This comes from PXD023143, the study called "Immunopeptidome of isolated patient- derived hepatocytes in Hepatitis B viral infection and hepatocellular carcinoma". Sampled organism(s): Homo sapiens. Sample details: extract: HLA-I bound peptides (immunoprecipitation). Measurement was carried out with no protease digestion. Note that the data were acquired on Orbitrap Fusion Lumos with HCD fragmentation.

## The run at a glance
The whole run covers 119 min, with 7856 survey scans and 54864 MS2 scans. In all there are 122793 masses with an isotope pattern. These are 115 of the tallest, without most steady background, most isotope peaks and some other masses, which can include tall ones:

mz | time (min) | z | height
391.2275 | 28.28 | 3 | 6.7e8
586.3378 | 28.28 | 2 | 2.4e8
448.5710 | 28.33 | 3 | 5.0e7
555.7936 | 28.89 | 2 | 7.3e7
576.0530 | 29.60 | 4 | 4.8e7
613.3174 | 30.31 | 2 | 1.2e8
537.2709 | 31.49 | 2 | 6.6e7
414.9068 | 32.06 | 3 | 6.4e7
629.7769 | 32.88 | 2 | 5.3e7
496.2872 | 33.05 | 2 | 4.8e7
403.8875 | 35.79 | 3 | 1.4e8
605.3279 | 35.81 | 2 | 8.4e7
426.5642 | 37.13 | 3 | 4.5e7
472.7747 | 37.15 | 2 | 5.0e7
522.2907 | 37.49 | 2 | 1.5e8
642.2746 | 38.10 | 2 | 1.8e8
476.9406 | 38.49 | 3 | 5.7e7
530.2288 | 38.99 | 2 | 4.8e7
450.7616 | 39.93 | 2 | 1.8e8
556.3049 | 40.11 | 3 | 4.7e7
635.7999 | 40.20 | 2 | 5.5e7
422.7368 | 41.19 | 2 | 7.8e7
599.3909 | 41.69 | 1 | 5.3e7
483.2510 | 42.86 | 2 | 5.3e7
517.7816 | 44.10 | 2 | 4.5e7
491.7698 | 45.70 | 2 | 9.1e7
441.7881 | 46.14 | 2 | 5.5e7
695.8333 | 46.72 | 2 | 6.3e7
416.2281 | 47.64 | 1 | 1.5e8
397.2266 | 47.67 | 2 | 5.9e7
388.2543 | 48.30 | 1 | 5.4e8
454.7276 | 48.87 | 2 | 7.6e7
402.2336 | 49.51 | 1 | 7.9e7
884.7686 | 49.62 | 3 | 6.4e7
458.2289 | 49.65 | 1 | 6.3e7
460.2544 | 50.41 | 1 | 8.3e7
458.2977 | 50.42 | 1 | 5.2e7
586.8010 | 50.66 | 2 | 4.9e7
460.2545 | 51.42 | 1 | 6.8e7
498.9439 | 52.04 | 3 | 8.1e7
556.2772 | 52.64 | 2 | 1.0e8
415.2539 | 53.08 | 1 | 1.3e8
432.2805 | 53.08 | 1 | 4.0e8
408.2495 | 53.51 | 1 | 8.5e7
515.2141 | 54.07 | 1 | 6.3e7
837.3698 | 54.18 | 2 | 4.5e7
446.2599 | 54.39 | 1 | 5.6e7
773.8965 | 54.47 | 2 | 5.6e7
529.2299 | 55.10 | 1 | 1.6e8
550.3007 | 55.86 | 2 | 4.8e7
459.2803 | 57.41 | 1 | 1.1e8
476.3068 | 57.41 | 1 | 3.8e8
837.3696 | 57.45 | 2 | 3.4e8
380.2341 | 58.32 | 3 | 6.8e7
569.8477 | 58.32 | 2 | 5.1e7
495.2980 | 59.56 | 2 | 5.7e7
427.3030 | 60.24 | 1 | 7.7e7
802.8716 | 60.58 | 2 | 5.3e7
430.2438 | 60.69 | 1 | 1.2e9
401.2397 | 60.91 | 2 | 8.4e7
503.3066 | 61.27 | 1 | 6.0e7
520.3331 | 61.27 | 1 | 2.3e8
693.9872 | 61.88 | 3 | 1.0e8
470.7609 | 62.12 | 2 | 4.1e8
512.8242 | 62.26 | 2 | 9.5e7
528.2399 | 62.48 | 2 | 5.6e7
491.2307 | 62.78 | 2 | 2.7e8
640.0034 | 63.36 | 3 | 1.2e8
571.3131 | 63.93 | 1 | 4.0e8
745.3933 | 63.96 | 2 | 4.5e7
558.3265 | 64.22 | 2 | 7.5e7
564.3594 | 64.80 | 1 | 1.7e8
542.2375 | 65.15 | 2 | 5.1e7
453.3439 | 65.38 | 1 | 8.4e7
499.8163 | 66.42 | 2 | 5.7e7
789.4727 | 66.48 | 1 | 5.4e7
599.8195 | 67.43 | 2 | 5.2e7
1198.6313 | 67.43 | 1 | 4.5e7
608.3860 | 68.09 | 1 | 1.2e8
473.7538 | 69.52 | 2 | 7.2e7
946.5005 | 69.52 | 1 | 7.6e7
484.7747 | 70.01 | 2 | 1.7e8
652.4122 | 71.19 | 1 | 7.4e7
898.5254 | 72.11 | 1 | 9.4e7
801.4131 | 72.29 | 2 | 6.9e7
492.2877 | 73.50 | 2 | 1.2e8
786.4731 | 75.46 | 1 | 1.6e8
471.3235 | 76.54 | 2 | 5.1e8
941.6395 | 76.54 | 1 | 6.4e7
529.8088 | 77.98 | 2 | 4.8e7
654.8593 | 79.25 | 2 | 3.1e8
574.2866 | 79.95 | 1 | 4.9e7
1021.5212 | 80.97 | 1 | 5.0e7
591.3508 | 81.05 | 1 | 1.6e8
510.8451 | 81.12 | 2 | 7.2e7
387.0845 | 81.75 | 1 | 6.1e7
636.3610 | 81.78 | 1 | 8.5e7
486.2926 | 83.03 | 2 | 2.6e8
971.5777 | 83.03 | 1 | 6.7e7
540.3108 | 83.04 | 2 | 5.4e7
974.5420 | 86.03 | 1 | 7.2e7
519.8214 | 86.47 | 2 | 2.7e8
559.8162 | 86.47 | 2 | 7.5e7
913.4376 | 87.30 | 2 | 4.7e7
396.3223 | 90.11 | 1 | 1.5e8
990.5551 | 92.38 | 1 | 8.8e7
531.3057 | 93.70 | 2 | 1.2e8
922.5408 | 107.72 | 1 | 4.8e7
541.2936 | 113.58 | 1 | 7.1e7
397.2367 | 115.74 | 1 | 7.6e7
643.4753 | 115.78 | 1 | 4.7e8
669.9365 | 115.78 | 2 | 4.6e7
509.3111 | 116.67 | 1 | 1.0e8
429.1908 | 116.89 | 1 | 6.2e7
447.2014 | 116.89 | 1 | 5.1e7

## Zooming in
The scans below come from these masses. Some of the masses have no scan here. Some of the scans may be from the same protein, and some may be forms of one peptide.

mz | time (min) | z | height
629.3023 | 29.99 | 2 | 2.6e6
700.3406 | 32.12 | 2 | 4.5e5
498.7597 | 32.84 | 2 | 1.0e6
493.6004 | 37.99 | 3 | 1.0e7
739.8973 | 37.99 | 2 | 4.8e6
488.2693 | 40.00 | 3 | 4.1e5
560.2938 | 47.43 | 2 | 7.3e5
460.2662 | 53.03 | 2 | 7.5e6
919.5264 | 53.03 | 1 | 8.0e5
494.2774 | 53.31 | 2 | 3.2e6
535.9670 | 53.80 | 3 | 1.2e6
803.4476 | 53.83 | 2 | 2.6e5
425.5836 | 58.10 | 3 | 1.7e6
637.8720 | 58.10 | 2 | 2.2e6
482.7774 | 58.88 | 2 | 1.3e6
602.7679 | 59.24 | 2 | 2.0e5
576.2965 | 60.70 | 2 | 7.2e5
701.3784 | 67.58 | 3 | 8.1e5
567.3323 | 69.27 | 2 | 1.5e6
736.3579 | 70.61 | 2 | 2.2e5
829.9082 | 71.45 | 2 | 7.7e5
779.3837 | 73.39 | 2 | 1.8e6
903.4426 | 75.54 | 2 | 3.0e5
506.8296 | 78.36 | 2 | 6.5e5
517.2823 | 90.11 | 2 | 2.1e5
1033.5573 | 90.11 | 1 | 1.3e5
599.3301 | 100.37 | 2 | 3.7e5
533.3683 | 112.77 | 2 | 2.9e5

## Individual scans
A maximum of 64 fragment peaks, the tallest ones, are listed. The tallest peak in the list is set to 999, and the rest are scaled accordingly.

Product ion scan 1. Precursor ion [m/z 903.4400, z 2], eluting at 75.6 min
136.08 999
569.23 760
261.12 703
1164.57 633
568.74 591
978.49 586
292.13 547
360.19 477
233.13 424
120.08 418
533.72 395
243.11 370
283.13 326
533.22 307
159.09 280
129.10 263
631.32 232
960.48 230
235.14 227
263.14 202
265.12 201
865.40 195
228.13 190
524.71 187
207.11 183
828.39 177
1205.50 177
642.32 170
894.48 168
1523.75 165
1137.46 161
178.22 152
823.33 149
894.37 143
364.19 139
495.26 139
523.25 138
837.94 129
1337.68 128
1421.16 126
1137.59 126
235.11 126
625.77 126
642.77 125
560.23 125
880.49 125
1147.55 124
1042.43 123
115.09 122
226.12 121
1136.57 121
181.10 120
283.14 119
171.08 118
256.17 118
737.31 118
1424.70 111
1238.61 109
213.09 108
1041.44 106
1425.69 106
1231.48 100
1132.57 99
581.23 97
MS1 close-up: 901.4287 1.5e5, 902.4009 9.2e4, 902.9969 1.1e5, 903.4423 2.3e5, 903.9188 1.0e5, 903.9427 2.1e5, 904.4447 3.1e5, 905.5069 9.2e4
Ions assigned:
120.08  immonium F
136.08  immonium Y
159.09  immonium W
207.11  a2
235.11  b2
265.12  y2-H2O
283.13  y2
292.13  b3
360.19  PYV internal
364.19  y3-H2O
523.25  PYVY internal
631.32  b11++
642.32  y5
737.31  b7
828.39  y6
865.40  b8
960.48  b9-H2O
978.49  b9
1136.57  a10
1147.55  b10-NH3
1164.57  b10
1424.70  b12
1523.75  b13
Leading candidate: FSGTETNKIWPYVYT
Estimated confidence: 99%
Could also be: none

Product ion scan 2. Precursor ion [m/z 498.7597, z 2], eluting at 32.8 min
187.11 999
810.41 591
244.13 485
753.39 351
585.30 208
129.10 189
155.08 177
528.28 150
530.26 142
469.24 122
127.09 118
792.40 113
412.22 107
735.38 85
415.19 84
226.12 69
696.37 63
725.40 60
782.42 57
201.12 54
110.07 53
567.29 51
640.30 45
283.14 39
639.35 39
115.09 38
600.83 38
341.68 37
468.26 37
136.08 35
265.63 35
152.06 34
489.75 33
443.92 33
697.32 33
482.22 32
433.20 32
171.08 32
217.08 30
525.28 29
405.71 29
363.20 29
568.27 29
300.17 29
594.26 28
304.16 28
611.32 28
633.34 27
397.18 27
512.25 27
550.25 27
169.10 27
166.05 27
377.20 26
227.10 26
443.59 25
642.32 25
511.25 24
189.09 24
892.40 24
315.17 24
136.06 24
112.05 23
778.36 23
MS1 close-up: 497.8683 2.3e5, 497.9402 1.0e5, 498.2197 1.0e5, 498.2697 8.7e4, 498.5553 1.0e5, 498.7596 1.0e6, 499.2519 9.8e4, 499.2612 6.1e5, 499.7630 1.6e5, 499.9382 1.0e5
Ions assigned:
169.10  b2-H2O
187.11  b2
226.12  y2-H2O
227.10  y2-NH3
244.13  y2
315.17  b4
469.24  y4
489.75  p-H2O++
528.28  b7
611.32  y6
725.40  a9
735.38  b9-H2O
753.39  b9
810.41  y9
Leading candidate: VSAGAAAPQPQ
Estimated confidence: 65%
Could also be: AVSGAAAPAGPGA 30%
More than one sequence is compatible with the scan.

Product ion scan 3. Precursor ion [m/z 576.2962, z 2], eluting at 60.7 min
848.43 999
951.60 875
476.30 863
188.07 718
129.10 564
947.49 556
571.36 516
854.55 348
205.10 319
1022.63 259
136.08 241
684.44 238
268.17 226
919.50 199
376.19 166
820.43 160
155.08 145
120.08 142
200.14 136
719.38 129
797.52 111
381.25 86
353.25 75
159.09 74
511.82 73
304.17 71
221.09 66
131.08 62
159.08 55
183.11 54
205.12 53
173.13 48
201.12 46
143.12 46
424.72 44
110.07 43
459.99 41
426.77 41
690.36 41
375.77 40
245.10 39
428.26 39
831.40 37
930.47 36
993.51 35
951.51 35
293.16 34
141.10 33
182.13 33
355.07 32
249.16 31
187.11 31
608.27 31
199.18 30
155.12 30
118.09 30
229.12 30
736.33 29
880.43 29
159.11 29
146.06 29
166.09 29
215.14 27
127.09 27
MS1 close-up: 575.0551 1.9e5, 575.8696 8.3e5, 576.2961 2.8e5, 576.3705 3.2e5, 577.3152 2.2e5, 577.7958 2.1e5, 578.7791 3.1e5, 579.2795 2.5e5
Ions assigned:
131.08  a2
136.08  immonium Y
159.08  b2
159.09  immonium W
205.10  y1
304.17  y2
424.72  b7++
428.26  b4
719.38  b6
820.43  a7
831.40  b7-NH3
848.43  b7
880.43  y6
919.50  a8
930.47  b8-NH3
947.49  b8
993.51  y7
Leading candidate: SAIRYQEVW
Estimated confidence: 99%
Could also be: none
Probably mixed in: KAPGIIPRISV (2+, m/z 575.87): y1 118.09, b2 200.14, y2 205.12, y5 571.36, y6 684.44, y7 797.52, y8 854.55, y9 951.60, y10 1022.63

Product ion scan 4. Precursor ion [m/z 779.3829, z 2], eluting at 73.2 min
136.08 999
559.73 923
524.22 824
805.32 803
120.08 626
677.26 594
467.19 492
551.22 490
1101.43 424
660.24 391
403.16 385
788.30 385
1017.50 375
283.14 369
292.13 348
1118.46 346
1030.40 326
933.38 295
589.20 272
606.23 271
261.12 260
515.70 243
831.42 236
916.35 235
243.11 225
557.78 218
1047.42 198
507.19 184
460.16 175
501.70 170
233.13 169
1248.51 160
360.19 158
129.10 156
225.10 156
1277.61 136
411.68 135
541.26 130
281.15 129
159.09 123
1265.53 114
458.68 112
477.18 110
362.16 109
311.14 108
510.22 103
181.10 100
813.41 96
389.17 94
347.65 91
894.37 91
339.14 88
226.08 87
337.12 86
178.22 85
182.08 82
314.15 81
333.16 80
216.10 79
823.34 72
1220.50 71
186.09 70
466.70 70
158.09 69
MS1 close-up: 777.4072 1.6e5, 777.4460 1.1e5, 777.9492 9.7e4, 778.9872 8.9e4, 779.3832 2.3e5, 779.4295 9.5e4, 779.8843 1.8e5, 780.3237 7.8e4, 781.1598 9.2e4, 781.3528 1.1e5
Ions assigned:
136.08  immonium Y
159.09  immonium W
182.08  y1
281.15  y2
541.26  y4
557.78  b10++
813.41  b8-H2O
831.42  b8
1017.50  b9
1277.61  b11
Leading candidate: SGTETNKIWPYVY
Estimated confidence: 90%
Could also be: none

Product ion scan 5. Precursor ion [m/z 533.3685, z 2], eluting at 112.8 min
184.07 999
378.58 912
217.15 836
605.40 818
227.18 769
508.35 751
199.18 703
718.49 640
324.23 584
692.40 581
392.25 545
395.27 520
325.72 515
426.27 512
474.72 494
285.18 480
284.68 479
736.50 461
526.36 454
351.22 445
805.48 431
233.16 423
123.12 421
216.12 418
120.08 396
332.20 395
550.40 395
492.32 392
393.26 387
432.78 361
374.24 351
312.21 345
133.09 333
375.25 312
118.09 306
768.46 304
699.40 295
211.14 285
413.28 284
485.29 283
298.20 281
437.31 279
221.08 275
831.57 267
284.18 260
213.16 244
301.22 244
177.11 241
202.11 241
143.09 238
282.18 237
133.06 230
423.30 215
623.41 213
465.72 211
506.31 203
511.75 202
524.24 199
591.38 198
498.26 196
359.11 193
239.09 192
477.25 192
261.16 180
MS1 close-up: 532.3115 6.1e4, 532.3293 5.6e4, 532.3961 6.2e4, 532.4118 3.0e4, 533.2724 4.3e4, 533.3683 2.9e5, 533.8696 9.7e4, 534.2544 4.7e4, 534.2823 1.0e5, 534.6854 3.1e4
Ions assigned:
118.09  y1
199.18  a2
217.15  y2
227.18  b2
324.23  PLL internal
413.28  LLSV internal
423.30  VPLL internal
508.35  b5-H2O
526.36  b5
605.40  b6-H2O
623.41  b6
718.49  b7-H2O
736.50  b7
831.57  b8-H2O
Leading candidate: ILLSVPLLVV
Estimated confidence: 95%
Could also be: none

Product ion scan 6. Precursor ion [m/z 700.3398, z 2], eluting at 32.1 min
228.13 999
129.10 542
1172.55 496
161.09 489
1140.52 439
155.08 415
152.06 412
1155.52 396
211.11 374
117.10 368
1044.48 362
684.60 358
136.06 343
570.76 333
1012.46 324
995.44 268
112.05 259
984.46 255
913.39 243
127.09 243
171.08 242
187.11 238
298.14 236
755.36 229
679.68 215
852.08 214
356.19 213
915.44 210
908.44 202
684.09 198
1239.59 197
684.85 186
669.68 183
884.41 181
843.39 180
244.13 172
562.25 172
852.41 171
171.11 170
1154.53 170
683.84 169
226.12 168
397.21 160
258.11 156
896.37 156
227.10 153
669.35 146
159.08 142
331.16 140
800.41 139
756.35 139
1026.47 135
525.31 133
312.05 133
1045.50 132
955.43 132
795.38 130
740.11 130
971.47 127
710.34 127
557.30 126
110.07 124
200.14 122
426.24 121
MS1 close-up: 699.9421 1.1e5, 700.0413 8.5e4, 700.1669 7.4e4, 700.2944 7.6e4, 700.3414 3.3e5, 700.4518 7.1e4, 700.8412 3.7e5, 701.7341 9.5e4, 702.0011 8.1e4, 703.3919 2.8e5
Ions assigned:
161.09  y2
200.14  a2
211.11  b2-NH3
228.13  b2
298.14  PEA internal
356.19  b3
397.21  PEAV internal
426.24  KPEA internal
557.30  y6
562.25  b10-NH3++
570.76  b10++
800.41  y8
843.39  b7
915.44  y9
1026.47  y10-H2O
1044.48  y10
1140.52  b10
1154.53  y11-H2O
1155.52  y11-NH3
1172.55  y11
1239.59  b11
Leading candidate: VQQEDDKPEAVAA
Estimated confidence: 99%
Could also be: none

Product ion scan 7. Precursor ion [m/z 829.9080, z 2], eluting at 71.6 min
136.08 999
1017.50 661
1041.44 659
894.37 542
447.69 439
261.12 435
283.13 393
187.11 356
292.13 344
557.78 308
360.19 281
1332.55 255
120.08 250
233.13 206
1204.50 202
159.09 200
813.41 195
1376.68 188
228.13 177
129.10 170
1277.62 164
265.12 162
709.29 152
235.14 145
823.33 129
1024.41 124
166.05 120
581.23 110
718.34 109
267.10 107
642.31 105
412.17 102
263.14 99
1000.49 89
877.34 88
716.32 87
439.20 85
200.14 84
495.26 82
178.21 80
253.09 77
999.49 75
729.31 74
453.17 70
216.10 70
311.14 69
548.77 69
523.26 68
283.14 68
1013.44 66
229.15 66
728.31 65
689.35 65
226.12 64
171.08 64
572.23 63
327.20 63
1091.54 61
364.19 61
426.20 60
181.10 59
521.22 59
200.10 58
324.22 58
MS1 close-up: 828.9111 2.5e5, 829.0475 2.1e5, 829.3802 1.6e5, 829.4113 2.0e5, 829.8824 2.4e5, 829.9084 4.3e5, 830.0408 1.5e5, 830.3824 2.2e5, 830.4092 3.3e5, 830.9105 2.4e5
Against scan 4, this peptide measures about 101.05 Da heavier. Shared peaks include that scan's b9, b10++ and b11. Shifted by that mass: that scan's y1 to 283.13 (y2 here), y4 to 642.31 (y5 here).
Ions assigned:
136.08  immonium Y
159.09  immonium W
265.12  y2-H2O
283.13  y2
360.19  PYV internal
364.19  y3-H2O
426.20  YVY internal
523.26  PYVY internal
548.77  b10-H2O++
557.78  b10++
572.23  b6-H2O
642.31  y5
718.34  b7
813.41  b8-H2O
999.49  b9-H2O
1017.50  b9
1277.62  b11
1376.68  b12
Leading candidate: SGTETNKIWPYVYT
Estimated confidence: 90%
Could also be: none

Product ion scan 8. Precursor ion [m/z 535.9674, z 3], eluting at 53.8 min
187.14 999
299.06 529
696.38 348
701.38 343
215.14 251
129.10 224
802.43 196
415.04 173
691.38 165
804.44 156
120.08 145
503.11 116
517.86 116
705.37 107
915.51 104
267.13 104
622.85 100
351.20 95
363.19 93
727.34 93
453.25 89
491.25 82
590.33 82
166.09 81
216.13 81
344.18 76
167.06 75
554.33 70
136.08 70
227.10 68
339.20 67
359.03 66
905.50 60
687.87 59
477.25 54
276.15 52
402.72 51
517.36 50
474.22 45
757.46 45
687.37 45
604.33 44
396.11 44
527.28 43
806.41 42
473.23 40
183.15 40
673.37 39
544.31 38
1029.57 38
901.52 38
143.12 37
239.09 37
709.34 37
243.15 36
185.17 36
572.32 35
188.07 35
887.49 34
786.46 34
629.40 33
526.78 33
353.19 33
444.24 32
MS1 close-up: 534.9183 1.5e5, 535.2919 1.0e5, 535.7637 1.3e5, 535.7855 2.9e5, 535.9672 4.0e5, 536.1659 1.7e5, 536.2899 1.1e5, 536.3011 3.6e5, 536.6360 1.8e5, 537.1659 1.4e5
Ions assigned:
120.08  immonium F
187.14  a2
215.14  b2
216.13  SK internal
243.15  NK internal
276.15  y2
339.20  PIQ internal
351.20  y6++
363.19  y3
473.23  y4-H2O
474.22  y4-NH3
477.25  FSNK internal
491.25  y4
554.33  PIQSK internal
604.33  y5
622.85  y11++
673.37  b6-H2O
687.37  y12-H2O++
687.87  y12-NH3++
691.38  b6
696.38  y12++
701.38  y6
786.46  b7-H2O
802.43  y7
915.51  y8
Leading candidate: TLFSNKITPIQSKE
Estimated confidence: 99%
Could also be: none

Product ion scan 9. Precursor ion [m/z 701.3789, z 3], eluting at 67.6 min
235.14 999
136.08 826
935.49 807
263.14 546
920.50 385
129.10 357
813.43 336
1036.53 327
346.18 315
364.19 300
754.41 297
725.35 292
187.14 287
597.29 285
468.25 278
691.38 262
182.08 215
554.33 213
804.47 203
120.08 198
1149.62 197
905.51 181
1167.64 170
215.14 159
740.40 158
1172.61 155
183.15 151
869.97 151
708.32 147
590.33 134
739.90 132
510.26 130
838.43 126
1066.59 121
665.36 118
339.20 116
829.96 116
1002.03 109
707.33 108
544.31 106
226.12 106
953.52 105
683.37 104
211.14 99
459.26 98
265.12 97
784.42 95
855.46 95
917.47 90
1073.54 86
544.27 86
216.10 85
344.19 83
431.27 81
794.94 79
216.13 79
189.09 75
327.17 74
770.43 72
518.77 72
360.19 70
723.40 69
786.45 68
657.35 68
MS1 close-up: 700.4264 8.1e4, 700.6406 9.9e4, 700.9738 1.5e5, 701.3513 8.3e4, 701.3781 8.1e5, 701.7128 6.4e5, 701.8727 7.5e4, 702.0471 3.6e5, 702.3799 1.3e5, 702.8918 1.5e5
Ions assigned:
120.08  immonium F
136.08  immonium Y
182.08  y1
183.15  PI-CO internal
187.14  TL-CO internal
211.14  PI internal
215.14  TL internal
216.10  QS internal
216.13  SK internal
235.14  a2
263.14  b2
265.12  YT internal
339.20  PIQ internal
344.19  QSK internal
346.18  b3-H2O
364.19  b3
459.26  b4-H2O
468.25  y8++
510.26  y4
518.77  y9++
554.33  PIQSK internal
597.29  y5
683.37  PIQSKE internal
707.33  y6-H2O
708.32  y6-NH3
725.35  y6
739.90  y13++
740.40  y13++ 13C
813.43  y14++
838.43  y7
869.97  y15++
917.47  y8-H2O
920.50  y16++
935.49  y8
953.52  b8
1002.03  y17++
1036.53  y9
1066.59  b9
1149.62  y10
1167.64  b10
Leading candidate: VYTLFSNKITPIQSKEAY
Estimated confidence: 99%
Could also be: none

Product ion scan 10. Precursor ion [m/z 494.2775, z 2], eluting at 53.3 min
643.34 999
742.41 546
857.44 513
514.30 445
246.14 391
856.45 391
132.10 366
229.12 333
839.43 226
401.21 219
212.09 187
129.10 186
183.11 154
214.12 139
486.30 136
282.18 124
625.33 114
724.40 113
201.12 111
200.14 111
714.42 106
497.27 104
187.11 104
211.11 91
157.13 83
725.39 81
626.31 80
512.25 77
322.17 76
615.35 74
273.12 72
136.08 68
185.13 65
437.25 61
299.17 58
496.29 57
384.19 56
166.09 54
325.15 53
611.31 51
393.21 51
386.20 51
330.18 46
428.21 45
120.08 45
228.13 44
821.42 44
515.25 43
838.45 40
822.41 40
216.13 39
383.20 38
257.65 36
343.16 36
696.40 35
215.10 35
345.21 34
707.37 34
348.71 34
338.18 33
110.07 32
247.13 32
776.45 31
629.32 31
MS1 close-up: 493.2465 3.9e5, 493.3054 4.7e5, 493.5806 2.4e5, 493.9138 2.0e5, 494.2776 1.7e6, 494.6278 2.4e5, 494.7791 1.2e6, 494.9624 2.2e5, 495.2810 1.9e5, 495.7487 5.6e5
Ions assigned:
132.10  y1
157.13  AI-CO internal
185.13  AI internal
214.12  VN internal
216.13  b2
228.13  y2-H2O
229.12  y2-NH3
246.14  y2
257.65  b5++
273.12  SNA internal
299.17  NAI internal
322.17  b6++
325.15  EVN-H2O internal
330.18  b3
343.16  EVN internal
345.21  y3
383.20  b4-H2O
384.19  b4-NH3
386.20  SNAI internal
401.21  b4
428.21  NAIE internal
486.30  a5
496.29  b5-H2O
497.27  b5-NH3
514.30  b5
615.35  a6
625.33  b6-H2O
626.31  b6-NH3
643.34  b6
714.42  a7
724.40  b7-H2O
742.41  b7
838.45  b8-H2O
839.43  b8-NH3
856.45  b8
Leading candidate: KSNAIEVNI
Estimated confidence: 99%
Could also be: none

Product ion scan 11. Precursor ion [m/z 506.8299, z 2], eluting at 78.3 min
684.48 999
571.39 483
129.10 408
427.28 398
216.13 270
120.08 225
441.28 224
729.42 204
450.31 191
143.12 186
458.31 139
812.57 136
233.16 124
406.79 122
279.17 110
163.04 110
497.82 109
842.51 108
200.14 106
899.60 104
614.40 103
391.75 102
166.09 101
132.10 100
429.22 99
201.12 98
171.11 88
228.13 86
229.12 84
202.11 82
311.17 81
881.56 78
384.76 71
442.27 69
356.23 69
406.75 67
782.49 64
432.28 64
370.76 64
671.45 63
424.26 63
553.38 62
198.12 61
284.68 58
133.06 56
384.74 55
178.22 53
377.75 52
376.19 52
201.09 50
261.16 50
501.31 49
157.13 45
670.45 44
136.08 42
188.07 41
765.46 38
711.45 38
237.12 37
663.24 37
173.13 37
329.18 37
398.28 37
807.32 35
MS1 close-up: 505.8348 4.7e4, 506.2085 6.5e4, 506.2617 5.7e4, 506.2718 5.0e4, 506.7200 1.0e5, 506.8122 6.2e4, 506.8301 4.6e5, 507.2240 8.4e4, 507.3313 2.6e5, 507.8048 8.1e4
Ions assigned:
132.10  y1
143.12  AV-CO internal
171.11  AV internal
198.12  SK-H2O internal
201.09  b2
216.13  SK internal
311.17  b3-H2O
329.18  b3
356.23  b6++
391.75  b7++
398.28  y7-NH3++
406.79  y7++
424.26  b4-H2O
432.28  b8-H2O++
441.28  b8++
442.27  b4
450.31  y8++
458.31  y4
497.82  p-H2O++
571.39  y5
684.48  y6
711.45  b6
765.46  b7-NH3
782.49  b7
812.57  y7
881.56  b8
899.60  y8
Leading candidate: (+42.01)-ASKLLRAVI
Estimated confidence: 99%
Could also be: none

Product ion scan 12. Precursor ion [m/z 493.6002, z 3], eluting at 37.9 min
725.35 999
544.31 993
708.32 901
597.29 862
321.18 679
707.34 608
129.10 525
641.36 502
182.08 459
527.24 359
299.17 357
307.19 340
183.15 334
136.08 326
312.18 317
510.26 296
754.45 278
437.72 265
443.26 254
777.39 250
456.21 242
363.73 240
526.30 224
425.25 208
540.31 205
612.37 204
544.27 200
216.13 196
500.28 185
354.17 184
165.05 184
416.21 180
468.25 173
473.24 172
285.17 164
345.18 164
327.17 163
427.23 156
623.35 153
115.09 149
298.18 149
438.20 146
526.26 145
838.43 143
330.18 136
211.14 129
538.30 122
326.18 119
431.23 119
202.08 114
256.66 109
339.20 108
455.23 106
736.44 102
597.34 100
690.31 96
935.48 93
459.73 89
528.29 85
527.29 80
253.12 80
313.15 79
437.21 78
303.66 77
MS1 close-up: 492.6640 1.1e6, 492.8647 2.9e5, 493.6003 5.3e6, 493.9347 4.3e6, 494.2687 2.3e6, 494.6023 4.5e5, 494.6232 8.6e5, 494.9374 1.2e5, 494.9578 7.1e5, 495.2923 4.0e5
Relative to scan 9, the neutral mass is about 623.34 Da lighter. Recurring here: that scan's y1, y4, y5, y6, y7, y8 and y8++. Moved by the same mass: scan 9's b8 to 330.18 (b3 here), b9 to 443.26 (b4 here), b10 to 544.31 (b5 here).
Ions assigned:
136.08  immonium Y
182.08  y1
183.15  PI-CO internal
202.08  b2
211.14  PI internal
216.13  SK internal
253.12  y2
312.18  b6-H2O++
313.15  b3-NH3
321.18  b6++
327.17  SKE-H2O internal
330.18  b3
339.20  PIQ internal
345.18  SKE internal
354.17  y6-H2O++
416.21  SKEA internal
425.25  b4-H2O
443.26  b4
459.73  y8-NH3++
468.25  y8++
473.24  QSKE internal
510.26  y4
526.30  b5-H2O
527.29  b5-NH3
540.31  b10-H2O++
544.31  b5
597.29  y5
623.35  b6-H2O
641.36  b6
707.34  y6-H2O
708.32  y6-NH3
725.35  y6
736.44  b7-H2O
754.45  b7
838.43  y7
935.48  y8
Leading candidate: SNKITPIQSKEAY
Estimated confidence: 99%
Could also be: none

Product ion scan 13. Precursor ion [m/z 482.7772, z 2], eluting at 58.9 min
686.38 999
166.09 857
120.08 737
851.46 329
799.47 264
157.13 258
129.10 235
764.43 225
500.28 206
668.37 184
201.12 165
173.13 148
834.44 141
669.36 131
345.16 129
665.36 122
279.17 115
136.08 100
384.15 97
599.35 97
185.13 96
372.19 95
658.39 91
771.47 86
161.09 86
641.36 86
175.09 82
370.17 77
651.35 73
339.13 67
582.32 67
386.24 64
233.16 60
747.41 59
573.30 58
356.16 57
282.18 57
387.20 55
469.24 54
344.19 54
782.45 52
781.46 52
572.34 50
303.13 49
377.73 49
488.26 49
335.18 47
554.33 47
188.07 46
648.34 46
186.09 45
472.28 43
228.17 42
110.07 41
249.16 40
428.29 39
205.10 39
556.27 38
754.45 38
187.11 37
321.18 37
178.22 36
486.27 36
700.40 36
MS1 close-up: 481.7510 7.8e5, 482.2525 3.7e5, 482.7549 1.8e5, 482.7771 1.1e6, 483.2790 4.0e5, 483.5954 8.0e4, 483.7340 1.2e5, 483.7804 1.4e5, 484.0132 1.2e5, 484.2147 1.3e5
Ions assigned:
120.08  immonium F
166.09  y1
173.13  a2
187.11  SV internal
201.12  b2
228.17  VK internal
279.17  y2
282.18  b3-H2O
335.18  b7-NH3++
372.19  GSNL internal
387.20  KGSN internal
428.29  b4
554.33  b6-H2O
572.34  b6
648.34  y6-NH3
658.39  a7
665.36  y6
668.37  b7-H2O
669.36  b7-NH3
686.38  b7
747.41  y7-NH3
764.43  y7
771.47  a8
781.46  b8-H2O
782.45  b8-NH3
799.47  b8
834.44  y8-NH3
851.46  y8
Leading candidate: ISVKGSNLF
Estimated confidence: 99%
Could also be: none

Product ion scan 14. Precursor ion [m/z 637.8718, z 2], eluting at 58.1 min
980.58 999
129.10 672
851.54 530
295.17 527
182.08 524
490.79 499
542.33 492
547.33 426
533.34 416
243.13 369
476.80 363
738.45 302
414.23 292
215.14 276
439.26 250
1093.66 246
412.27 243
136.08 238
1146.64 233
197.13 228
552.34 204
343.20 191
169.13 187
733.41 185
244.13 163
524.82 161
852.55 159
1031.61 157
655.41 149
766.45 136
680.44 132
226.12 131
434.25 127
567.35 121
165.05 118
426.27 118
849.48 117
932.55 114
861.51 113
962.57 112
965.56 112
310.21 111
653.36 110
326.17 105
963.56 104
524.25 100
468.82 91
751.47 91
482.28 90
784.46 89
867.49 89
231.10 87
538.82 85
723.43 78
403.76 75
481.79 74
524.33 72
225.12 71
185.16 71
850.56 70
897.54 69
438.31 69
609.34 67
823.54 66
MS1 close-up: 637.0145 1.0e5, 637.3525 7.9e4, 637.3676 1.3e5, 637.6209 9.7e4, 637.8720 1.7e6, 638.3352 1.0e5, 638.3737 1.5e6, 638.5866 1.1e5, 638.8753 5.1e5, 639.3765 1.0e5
Ions assigned:
136.08  immonium Y
169.13  PV-CO internal
182.08  y1
197.13  PV internal
215.14  IE-CO internal
225.12  IE-H2O internal
226.12  b2-H2O
243.13  IE internal
244.13  b2
295.17  y2
310.21  PVI internal
326.17  b3-NH3
343.20  b3
414.23  b4
426.27  b8++
438.31  KPVI internal
439.26  PVIE internal
481.79  b9-H2O++
482.28  b9-NH3++
490.79  b9++
538.82  b10-NH3++
542.33  b5
547.33  b10++
552.34  PVIEL internal
733.41  y6
738.45  b7
823.54  a8
851.54  b8
861.51  y7
932.55  y8
962.57  b9-H2O
963.56  b9-NH3
980.58  b9
1031.61  y9
1093.66  b10
1146.64  y10
Leading candidate: KDVAKPVIELY
Estimated confidence: 99%
Could also be: none

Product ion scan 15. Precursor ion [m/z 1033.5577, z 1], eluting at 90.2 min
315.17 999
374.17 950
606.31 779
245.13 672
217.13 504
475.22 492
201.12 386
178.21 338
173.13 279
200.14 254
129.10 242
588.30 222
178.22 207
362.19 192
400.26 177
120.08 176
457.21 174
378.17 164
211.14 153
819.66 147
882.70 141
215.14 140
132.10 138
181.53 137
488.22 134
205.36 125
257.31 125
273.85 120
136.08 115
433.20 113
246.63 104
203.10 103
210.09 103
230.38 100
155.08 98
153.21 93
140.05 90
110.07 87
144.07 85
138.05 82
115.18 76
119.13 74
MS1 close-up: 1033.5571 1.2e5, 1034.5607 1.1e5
Ions assigned:
120.08  immonium F
132.10  y1
173.13  a2
201.12  b2
215.14  y2-H2O
315.17  b3
362.19  y3
374.17  PFE internal
378.17  FET internal
475.22  PFET internal
588.30  y5-H2O
606.31  y5
Leading candidate: SLNIPFETL
Estimated confidence: 98%
Could also be: none

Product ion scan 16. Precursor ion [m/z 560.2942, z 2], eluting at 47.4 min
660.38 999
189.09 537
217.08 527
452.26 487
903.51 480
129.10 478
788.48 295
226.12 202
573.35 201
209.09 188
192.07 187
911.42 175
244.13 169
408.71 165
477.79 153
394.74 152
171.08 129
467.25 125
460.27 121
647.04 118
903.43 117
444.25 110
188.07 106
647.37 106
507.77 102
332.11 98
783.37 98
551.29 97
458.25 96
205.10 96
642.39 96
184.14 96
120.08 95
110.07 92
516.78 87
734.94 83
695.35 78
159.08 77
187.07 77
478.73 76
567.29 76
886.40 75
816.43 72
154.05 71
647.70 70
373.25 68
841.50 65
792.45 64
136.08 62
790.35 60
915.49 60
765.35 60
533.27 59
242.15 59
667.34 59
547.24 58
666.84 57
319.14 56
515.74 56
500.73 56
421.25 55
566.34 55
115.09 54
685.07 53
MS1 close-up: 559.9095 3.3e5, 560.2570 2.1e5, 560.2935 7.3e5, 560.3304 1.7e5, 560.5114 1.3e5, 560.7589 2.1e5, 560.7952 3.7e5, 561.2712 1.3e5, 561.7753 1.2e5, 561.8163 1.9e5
Ions assigned:
189.09  a2
205.10  y1
217.08  b2
244.13  DK internal
332.11  b3
394.74  y6++
408.71  b7++
452.26  y7++
458.25  b8++
460.27  y3
507.77  y8-H2O++
516.78  y8++
547.24  b5
551.29  p-H2O++
573.35  y4
660.38  y5
788.48  y6
816.43  b7
903.51  y7
915.49  b8
Leading candidate: SEDKSIRVW
Estimated confidence: 99%
Could also be: none

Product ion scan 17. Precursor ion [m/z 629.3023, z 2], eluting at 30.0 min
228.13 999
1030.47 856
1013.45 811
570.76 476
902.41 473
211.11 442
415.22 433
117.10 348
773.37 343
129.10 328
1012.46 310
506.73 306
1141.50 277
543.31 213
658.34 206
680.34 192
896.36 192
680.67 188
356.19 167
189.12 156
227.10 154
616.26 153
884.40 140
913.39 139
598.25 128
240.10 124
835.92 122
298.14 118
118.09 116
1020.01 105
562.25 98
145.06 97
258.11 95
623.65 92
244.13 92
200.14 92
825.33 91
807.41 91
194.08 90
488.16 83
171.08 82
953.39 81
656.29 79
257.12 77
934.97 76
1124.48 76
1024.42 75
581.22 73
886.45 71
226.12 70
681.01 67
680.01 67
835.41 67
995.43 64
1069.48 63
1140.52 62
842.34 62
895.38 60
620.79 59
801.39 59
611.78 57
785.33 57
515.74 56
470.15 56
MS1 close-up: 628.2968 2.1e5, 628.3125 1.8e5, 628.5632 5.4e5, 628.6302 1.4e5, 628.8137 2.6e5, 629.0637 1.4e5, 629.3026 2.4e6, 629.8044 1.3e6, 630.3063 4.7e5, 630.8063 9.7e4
Against scan 6, this peptide measures about 142.08 Da lighter. The peaks in common include that scan's b2, b3, b10 and b10++. Moved by the same mass: that scan's y6 to 415.22 (y4 here), y8 to 658.34 (y6 here), y9 to 773.37 (y7 here), y10 to 902.41 (y8 here), y11 to 1030.47 (y9 here).
Ions assigned:
118.09  y1
189.12  y2
200.14  a2
211.11  b2-NH3
227.10  PE internal
228.13  b2
240.10  QE-H2O internal
244.13  DK internal
257.12  QQ internal
258.11  QE internal
298.14  PEA internal
356.19  b3
415.22  y4
488.16  QEDD internal
506.73  y9-H2O++
515.74  y9++
543.31  y5
562.25  b10-NH3++
570.76  b10++
620.79  p-NH3++
658.34  y6
773.37  y7
884.40  y8-H2O
902.41  y8
1012.46  y9-H2O
1013.45  y9-NH3
1030.47  y9
1069.48  b9
1140.52  b10
1141.50  y10-NH3
Leading candidate: VQQEDDKPEAV
Estimated confidence: 99%
Could also be: none

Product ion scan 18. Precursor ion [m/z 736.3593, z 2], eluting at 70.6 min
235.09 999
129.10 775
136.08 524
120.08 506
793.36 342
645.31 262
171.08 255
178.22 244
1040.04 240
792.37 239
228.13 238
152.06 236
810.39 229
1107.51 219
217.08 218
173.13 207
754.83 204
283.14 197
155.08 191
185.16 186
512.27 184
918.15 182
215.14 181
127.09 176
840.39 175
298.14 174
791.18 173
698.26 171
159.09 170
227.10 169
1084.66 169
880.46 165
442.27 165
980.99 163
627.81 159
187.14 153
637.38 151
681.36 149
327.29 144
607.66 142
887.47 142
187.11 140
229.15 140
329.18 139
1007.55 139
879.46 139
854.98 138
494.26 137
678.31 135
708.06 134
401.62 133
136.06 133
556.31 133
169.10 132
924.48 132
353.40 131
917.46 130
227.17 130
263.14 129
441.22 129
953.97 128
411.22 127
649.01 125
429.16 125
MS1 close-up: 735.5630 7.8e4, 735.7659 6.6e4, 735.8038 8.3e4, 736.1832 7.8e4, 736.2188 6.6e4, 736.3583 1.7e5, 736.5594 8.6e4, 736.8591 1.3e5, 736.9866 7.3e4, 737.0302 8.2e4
Ions assigned: none
Leading candidate: no confident match

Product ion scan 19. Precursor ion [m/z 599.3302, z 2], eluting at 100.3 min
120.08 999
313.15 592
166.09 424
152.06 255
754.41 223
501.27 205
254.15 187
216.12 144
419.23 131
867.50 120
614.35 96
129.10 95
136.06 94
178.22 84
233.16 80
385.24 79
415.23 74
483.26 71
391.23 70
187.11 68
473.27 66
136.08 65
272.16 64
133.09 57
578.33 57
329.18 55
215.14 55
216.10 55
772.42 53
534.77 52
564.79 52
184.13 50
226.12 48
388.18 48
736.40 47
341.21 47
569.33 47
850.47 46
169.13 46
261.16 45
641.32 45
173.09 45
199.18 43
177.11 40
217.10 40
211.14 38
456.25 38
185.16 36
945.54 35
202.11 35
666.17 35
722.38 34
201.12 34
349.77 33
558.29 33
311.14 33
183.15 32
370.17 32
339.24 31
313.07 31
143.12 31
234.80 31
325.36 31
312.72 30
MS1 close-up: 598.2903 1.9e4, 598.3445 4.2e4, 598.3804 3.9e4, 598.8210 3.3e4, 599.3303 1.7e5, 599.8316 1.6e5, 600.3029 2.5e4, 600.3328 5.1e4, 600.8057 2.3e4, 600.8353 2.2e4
Ions assigned:
120.08  immonium F
166.09  y1
173.09  b2
215.14  TI internal
216.10  SQ internal
233.16  IF-CO internal
254.15  IGT-H2O internal
261.16  IF internal
272.16  IGT internal
313.15  y2
329.18  SQL internal
370.17  b4-H2O
388.18  b4
419.23  GTIF internal
473.27  a5
483.26  b5-H2O
501.27  b5
614.35  b6
754.41  b8-H2O
772.42  b8
867.50  b9-H2O
Leading candidate: ATSQLIGTIFF
Estimated confidence: 99%
Could also be: none

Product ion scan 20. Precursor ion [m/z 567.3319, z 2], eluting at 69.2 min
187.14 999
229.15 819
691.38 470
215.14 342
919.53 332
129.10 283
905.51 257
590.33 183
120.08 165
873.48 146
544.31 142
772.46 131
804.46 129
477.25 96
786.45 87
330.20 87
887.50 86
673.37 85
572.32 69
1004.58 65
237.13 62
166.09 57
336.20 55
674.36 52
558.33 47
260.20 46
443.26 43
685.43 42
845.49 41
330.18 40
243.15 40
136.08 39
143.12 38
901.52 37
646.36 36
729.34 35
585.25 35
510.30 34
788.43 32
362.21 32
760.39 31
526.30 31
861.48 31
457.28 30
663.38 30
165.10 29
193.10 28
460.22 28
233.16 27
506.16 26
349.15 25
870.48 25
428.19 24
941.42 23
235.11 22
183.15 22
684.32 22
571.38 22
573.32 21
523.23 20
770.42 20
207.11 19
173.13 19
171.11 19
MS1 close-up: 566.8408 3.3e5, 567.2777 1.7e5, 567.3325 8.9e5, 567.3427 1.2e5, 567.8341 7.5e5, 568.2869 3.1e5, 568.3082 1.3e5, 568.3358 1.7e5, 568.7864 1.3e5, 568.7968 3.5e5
Relative to scan 8, the neutral mass is about 472.23 Da lighter. The peaks in common include that scan's b2 and b6. Shifted by that mass: that scan's y6 to 229.15 (y2 here), y7 to 330.20 (y3 here).
Ions assigned:
120.08  immonium F
187.14  a2
207.11  FS-CO internal
215.14  b2
229.15  y2
235.11  FS internal
243.15  NK internal
330.18  SNK internal
330.20  y3
349.15  FSN internal
362.21  b3
443.26  SNKI internal
457.28  NKIT internal
477.25  FSNK internal
558.33  p-H2O++
571.38  y5
663.38  a6
673.37  b6-H2O
674.36  b6-NH3
685.43  y6
691.38  b6
772.46  y7
786.45  b7-H2O
804.46  b7
887.50  b8-H2O
901.52  y8-H2O
905.51  b8
919.53  y8
Leading candidate: TLFSNKITPI
Estimated confidence: 99%
Could also be: none

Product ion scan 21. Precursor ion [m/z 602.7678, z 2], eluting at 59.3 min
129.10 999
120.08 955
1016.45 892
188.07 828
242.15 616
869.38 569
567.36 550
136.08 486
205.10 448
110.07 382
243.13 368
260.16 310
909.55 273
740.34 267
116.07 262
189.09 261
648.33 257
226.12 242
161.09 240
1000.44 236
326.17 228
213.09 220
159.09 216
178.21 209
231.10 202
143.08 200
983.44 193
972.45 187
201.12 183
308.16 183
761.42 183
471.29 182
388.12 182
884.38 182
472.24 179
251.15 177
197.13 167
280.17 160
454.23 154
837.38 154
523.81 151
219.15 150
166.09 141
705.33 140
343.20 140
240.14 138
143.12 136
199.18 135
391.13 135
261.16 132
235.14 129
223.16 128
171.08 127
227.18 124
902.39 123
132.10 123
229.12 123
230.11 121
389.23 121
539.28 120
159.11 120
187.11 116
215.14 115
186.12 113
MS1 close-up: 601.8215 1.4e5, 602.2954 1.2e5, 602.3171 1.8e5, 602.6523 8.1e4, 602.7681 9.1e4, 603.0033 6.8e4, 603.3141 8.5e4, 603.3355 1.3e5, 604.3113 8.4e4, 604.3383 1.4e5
Ions assigned:
120.08  immonium F
136.08  immonium Y
159.09  immonium W
161.09  a2
171.08  b2-H2O
189.09  b2
205.10  y1
308.16  a3
740.34  y5
837.38  b7
869.38  y6
972.45  a8
1000.44  b8
1016.45  y7
Leading candidate: STFEERSYW
Estimated confidence: 99%
Could also be: none

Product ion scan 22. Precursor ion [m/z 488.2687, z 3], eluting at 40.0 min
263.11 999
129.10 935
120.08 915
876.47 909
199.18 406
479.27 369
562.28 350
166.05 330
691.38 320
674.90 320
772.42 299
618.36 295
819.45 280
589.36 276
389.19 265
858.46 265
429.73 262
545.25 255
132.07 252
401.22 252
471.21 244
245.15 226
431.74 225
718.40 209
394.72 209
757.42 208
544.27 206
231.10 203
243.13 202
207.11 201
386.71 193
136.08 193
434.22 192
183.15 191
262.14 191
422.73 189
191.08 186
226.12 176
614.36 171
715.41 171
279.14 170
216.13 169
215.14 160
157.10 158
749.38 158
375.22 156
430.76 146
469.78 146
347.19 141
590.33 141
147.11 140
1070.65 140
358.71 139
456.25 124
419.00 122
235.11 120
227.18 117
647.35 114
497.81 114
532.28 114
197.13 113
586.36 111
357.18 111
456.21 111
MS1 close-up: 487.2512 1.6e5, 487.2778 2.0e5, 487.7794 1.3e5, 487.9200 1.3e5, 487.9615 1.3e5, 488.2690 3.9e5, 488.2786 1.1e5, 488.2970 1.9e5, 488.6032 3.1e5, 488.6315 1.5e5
Ions assigned:
120.08  immonium F
207.11  a2
235.11  b2
347.19  y3
386.71  y7++
394.72  b7++
434.22  y4
544.27  y5-H2O
545.25  y5-NH3
562.28  y5
590.33  b5
691.38  b6
772.42  y7
Leading candidate: FSNKITPIQSKEA
Estimated confidence: 99%
Could also be: none

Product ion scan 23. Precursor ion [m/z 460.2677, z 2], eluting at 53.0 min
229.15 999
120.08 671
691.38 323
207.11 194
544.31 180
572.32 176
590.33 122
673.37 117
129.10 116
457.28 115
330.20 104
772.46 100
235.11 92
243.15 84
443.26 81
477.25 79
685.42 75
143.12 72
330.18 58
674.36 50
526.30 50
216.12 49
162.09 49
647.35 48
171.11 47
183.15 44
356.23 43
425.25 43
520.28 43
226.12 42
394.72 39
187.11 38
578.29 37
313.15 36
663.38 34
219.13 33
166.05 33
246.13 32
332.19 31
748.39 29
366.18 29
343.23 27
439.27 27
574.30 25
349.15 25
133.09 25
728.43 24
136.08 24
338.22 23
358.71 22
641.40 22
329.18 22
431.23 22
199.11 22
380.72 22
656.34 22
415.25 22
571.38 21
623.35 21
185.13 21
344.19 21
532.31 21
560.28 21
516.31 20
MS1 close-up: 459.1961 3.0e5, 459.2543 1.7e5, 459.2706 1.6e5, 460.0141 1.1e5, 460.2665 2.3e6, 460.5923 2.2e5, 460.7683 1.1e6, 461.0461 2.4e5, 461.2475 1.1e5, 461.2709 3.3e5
Relative to scan 20, this peptide measures about 214.13 Da lighter. The peaks in common include that scan's y2, y3, y5, y6 and y7. Moved by the same mass: scan 20's b6 to 477.25 (b4 here), b7 to 590.33 (b5 here), b8 to 691.38 (b6 here).
Ions assigned:
120.08  immonium F
171.11  TP-CO internal
199.11  TP internal
207.11  a2
229.15  y2
235.11  b2
243.15  NK internal
330.18  SNK internal
330.20  y3
343.23  KIT internal
349.15  b3
356.23  NKI internal
394.72  b7++
443.26  SNKI internal
457.28  NKIT internal
477.25  b4
571.38  y5
572.32  b5-H2O
590.33  b5
663.38  a6
673.37  b6-H2O
685.42  y6
691.38  b6
772.46  y7
Leading candidate: FSNKITPI
Estimated confidence: 99%
Could also be: none

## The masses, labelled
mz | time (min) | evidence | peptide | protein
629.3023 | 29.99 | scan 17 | VQQEDDKPEAV | AK4
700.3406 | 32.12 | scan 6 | VQQEDDKPEAVAA | AK4
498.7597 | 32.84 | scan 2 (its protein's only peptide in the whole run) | VSAGAAAPQPQ (uncertain) | C4orf54, if the peptide is right (rests on one peptide)
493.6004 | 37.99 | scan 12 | SNKITPIQSKEAY | AK4
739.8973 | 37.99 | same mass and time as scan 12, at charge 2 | SNKITPIQSKEAY | AK4
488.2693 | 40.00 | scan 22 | FSNKITPIQSKEA | AK4
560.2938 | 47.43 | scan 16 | SEDKSIRVW | COPA
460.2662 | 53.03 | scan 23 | FSNKITPI | AK4
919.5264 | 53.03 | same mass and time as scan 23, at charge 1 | FSNKITPI | AK4
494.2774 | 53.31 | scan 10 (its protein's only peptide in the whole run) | KSNAIEVNI | OIT3 (rests on one peptide)
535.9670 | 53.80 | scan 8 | TLFSNKITPIQSKE | AK4
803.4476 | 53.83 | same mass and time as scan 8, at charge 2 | TLFSNKITPIQSKE | AK4
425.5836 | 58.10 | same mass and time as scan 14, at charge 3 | KDVAKPVIELY | AK4
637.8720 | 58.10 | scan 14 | KDVAKPVIELY | AK4
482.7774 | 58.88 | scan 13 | ISVKGSNLF | GUSB
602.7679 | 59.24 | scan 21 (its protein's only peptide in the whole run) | STFEERSYW | HPSE (rests on one peptide)
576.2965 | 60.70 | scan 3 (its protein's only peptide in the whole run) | SAIRYQEVW | PEAK1 (rests on one peptide)
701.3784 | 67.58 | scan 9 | VYTLFSNKITPIQSKEAY | AK4
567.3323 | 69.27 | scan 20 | TLFSNKITPI | AK4
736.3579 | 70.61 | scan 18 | unknown | -
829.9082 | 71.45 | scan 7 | SGTETNKIWPYVYT | AK4
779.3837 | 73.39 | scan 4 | SGTETNKIWPYVY | AK4 (or a close relative)
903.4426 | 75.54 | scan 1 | FSGTETNKIWPYVYT | AK4
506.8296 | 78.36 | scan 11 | (+42.01)-ASKLLRAVI | AK4
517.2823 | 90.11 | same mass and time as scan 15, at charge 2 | SLNIPFETL | AK4
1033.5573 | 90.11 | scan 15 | SLNIPFETL | AK4
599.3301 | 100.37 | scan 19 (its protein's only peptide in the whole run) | ATSQLIGTIFF | SLC23A2 (rests on one peptide)
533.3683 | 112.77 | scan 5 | ILLSVPLLVV | COPA

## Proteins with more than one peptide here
- Scans 1, 4, 6, 7, 8, 9, 11, 12, 14, 15, 17, 20, 22 and 23: 14 peptides of Adenylate kinase 4, mitochondrial (AK4, P27144). These scans cover residues 2-10, 111-119, 157-169, 175-185 and 194-223 of its 223 residues. 1 of the peptides could also come from a close relative.
- Scans 5 and 16: 2 peptides of Coatomer subunit alpha (COPA, P53621). These scans cover residues 268-276 and 1032-1041 of its 1224 residues.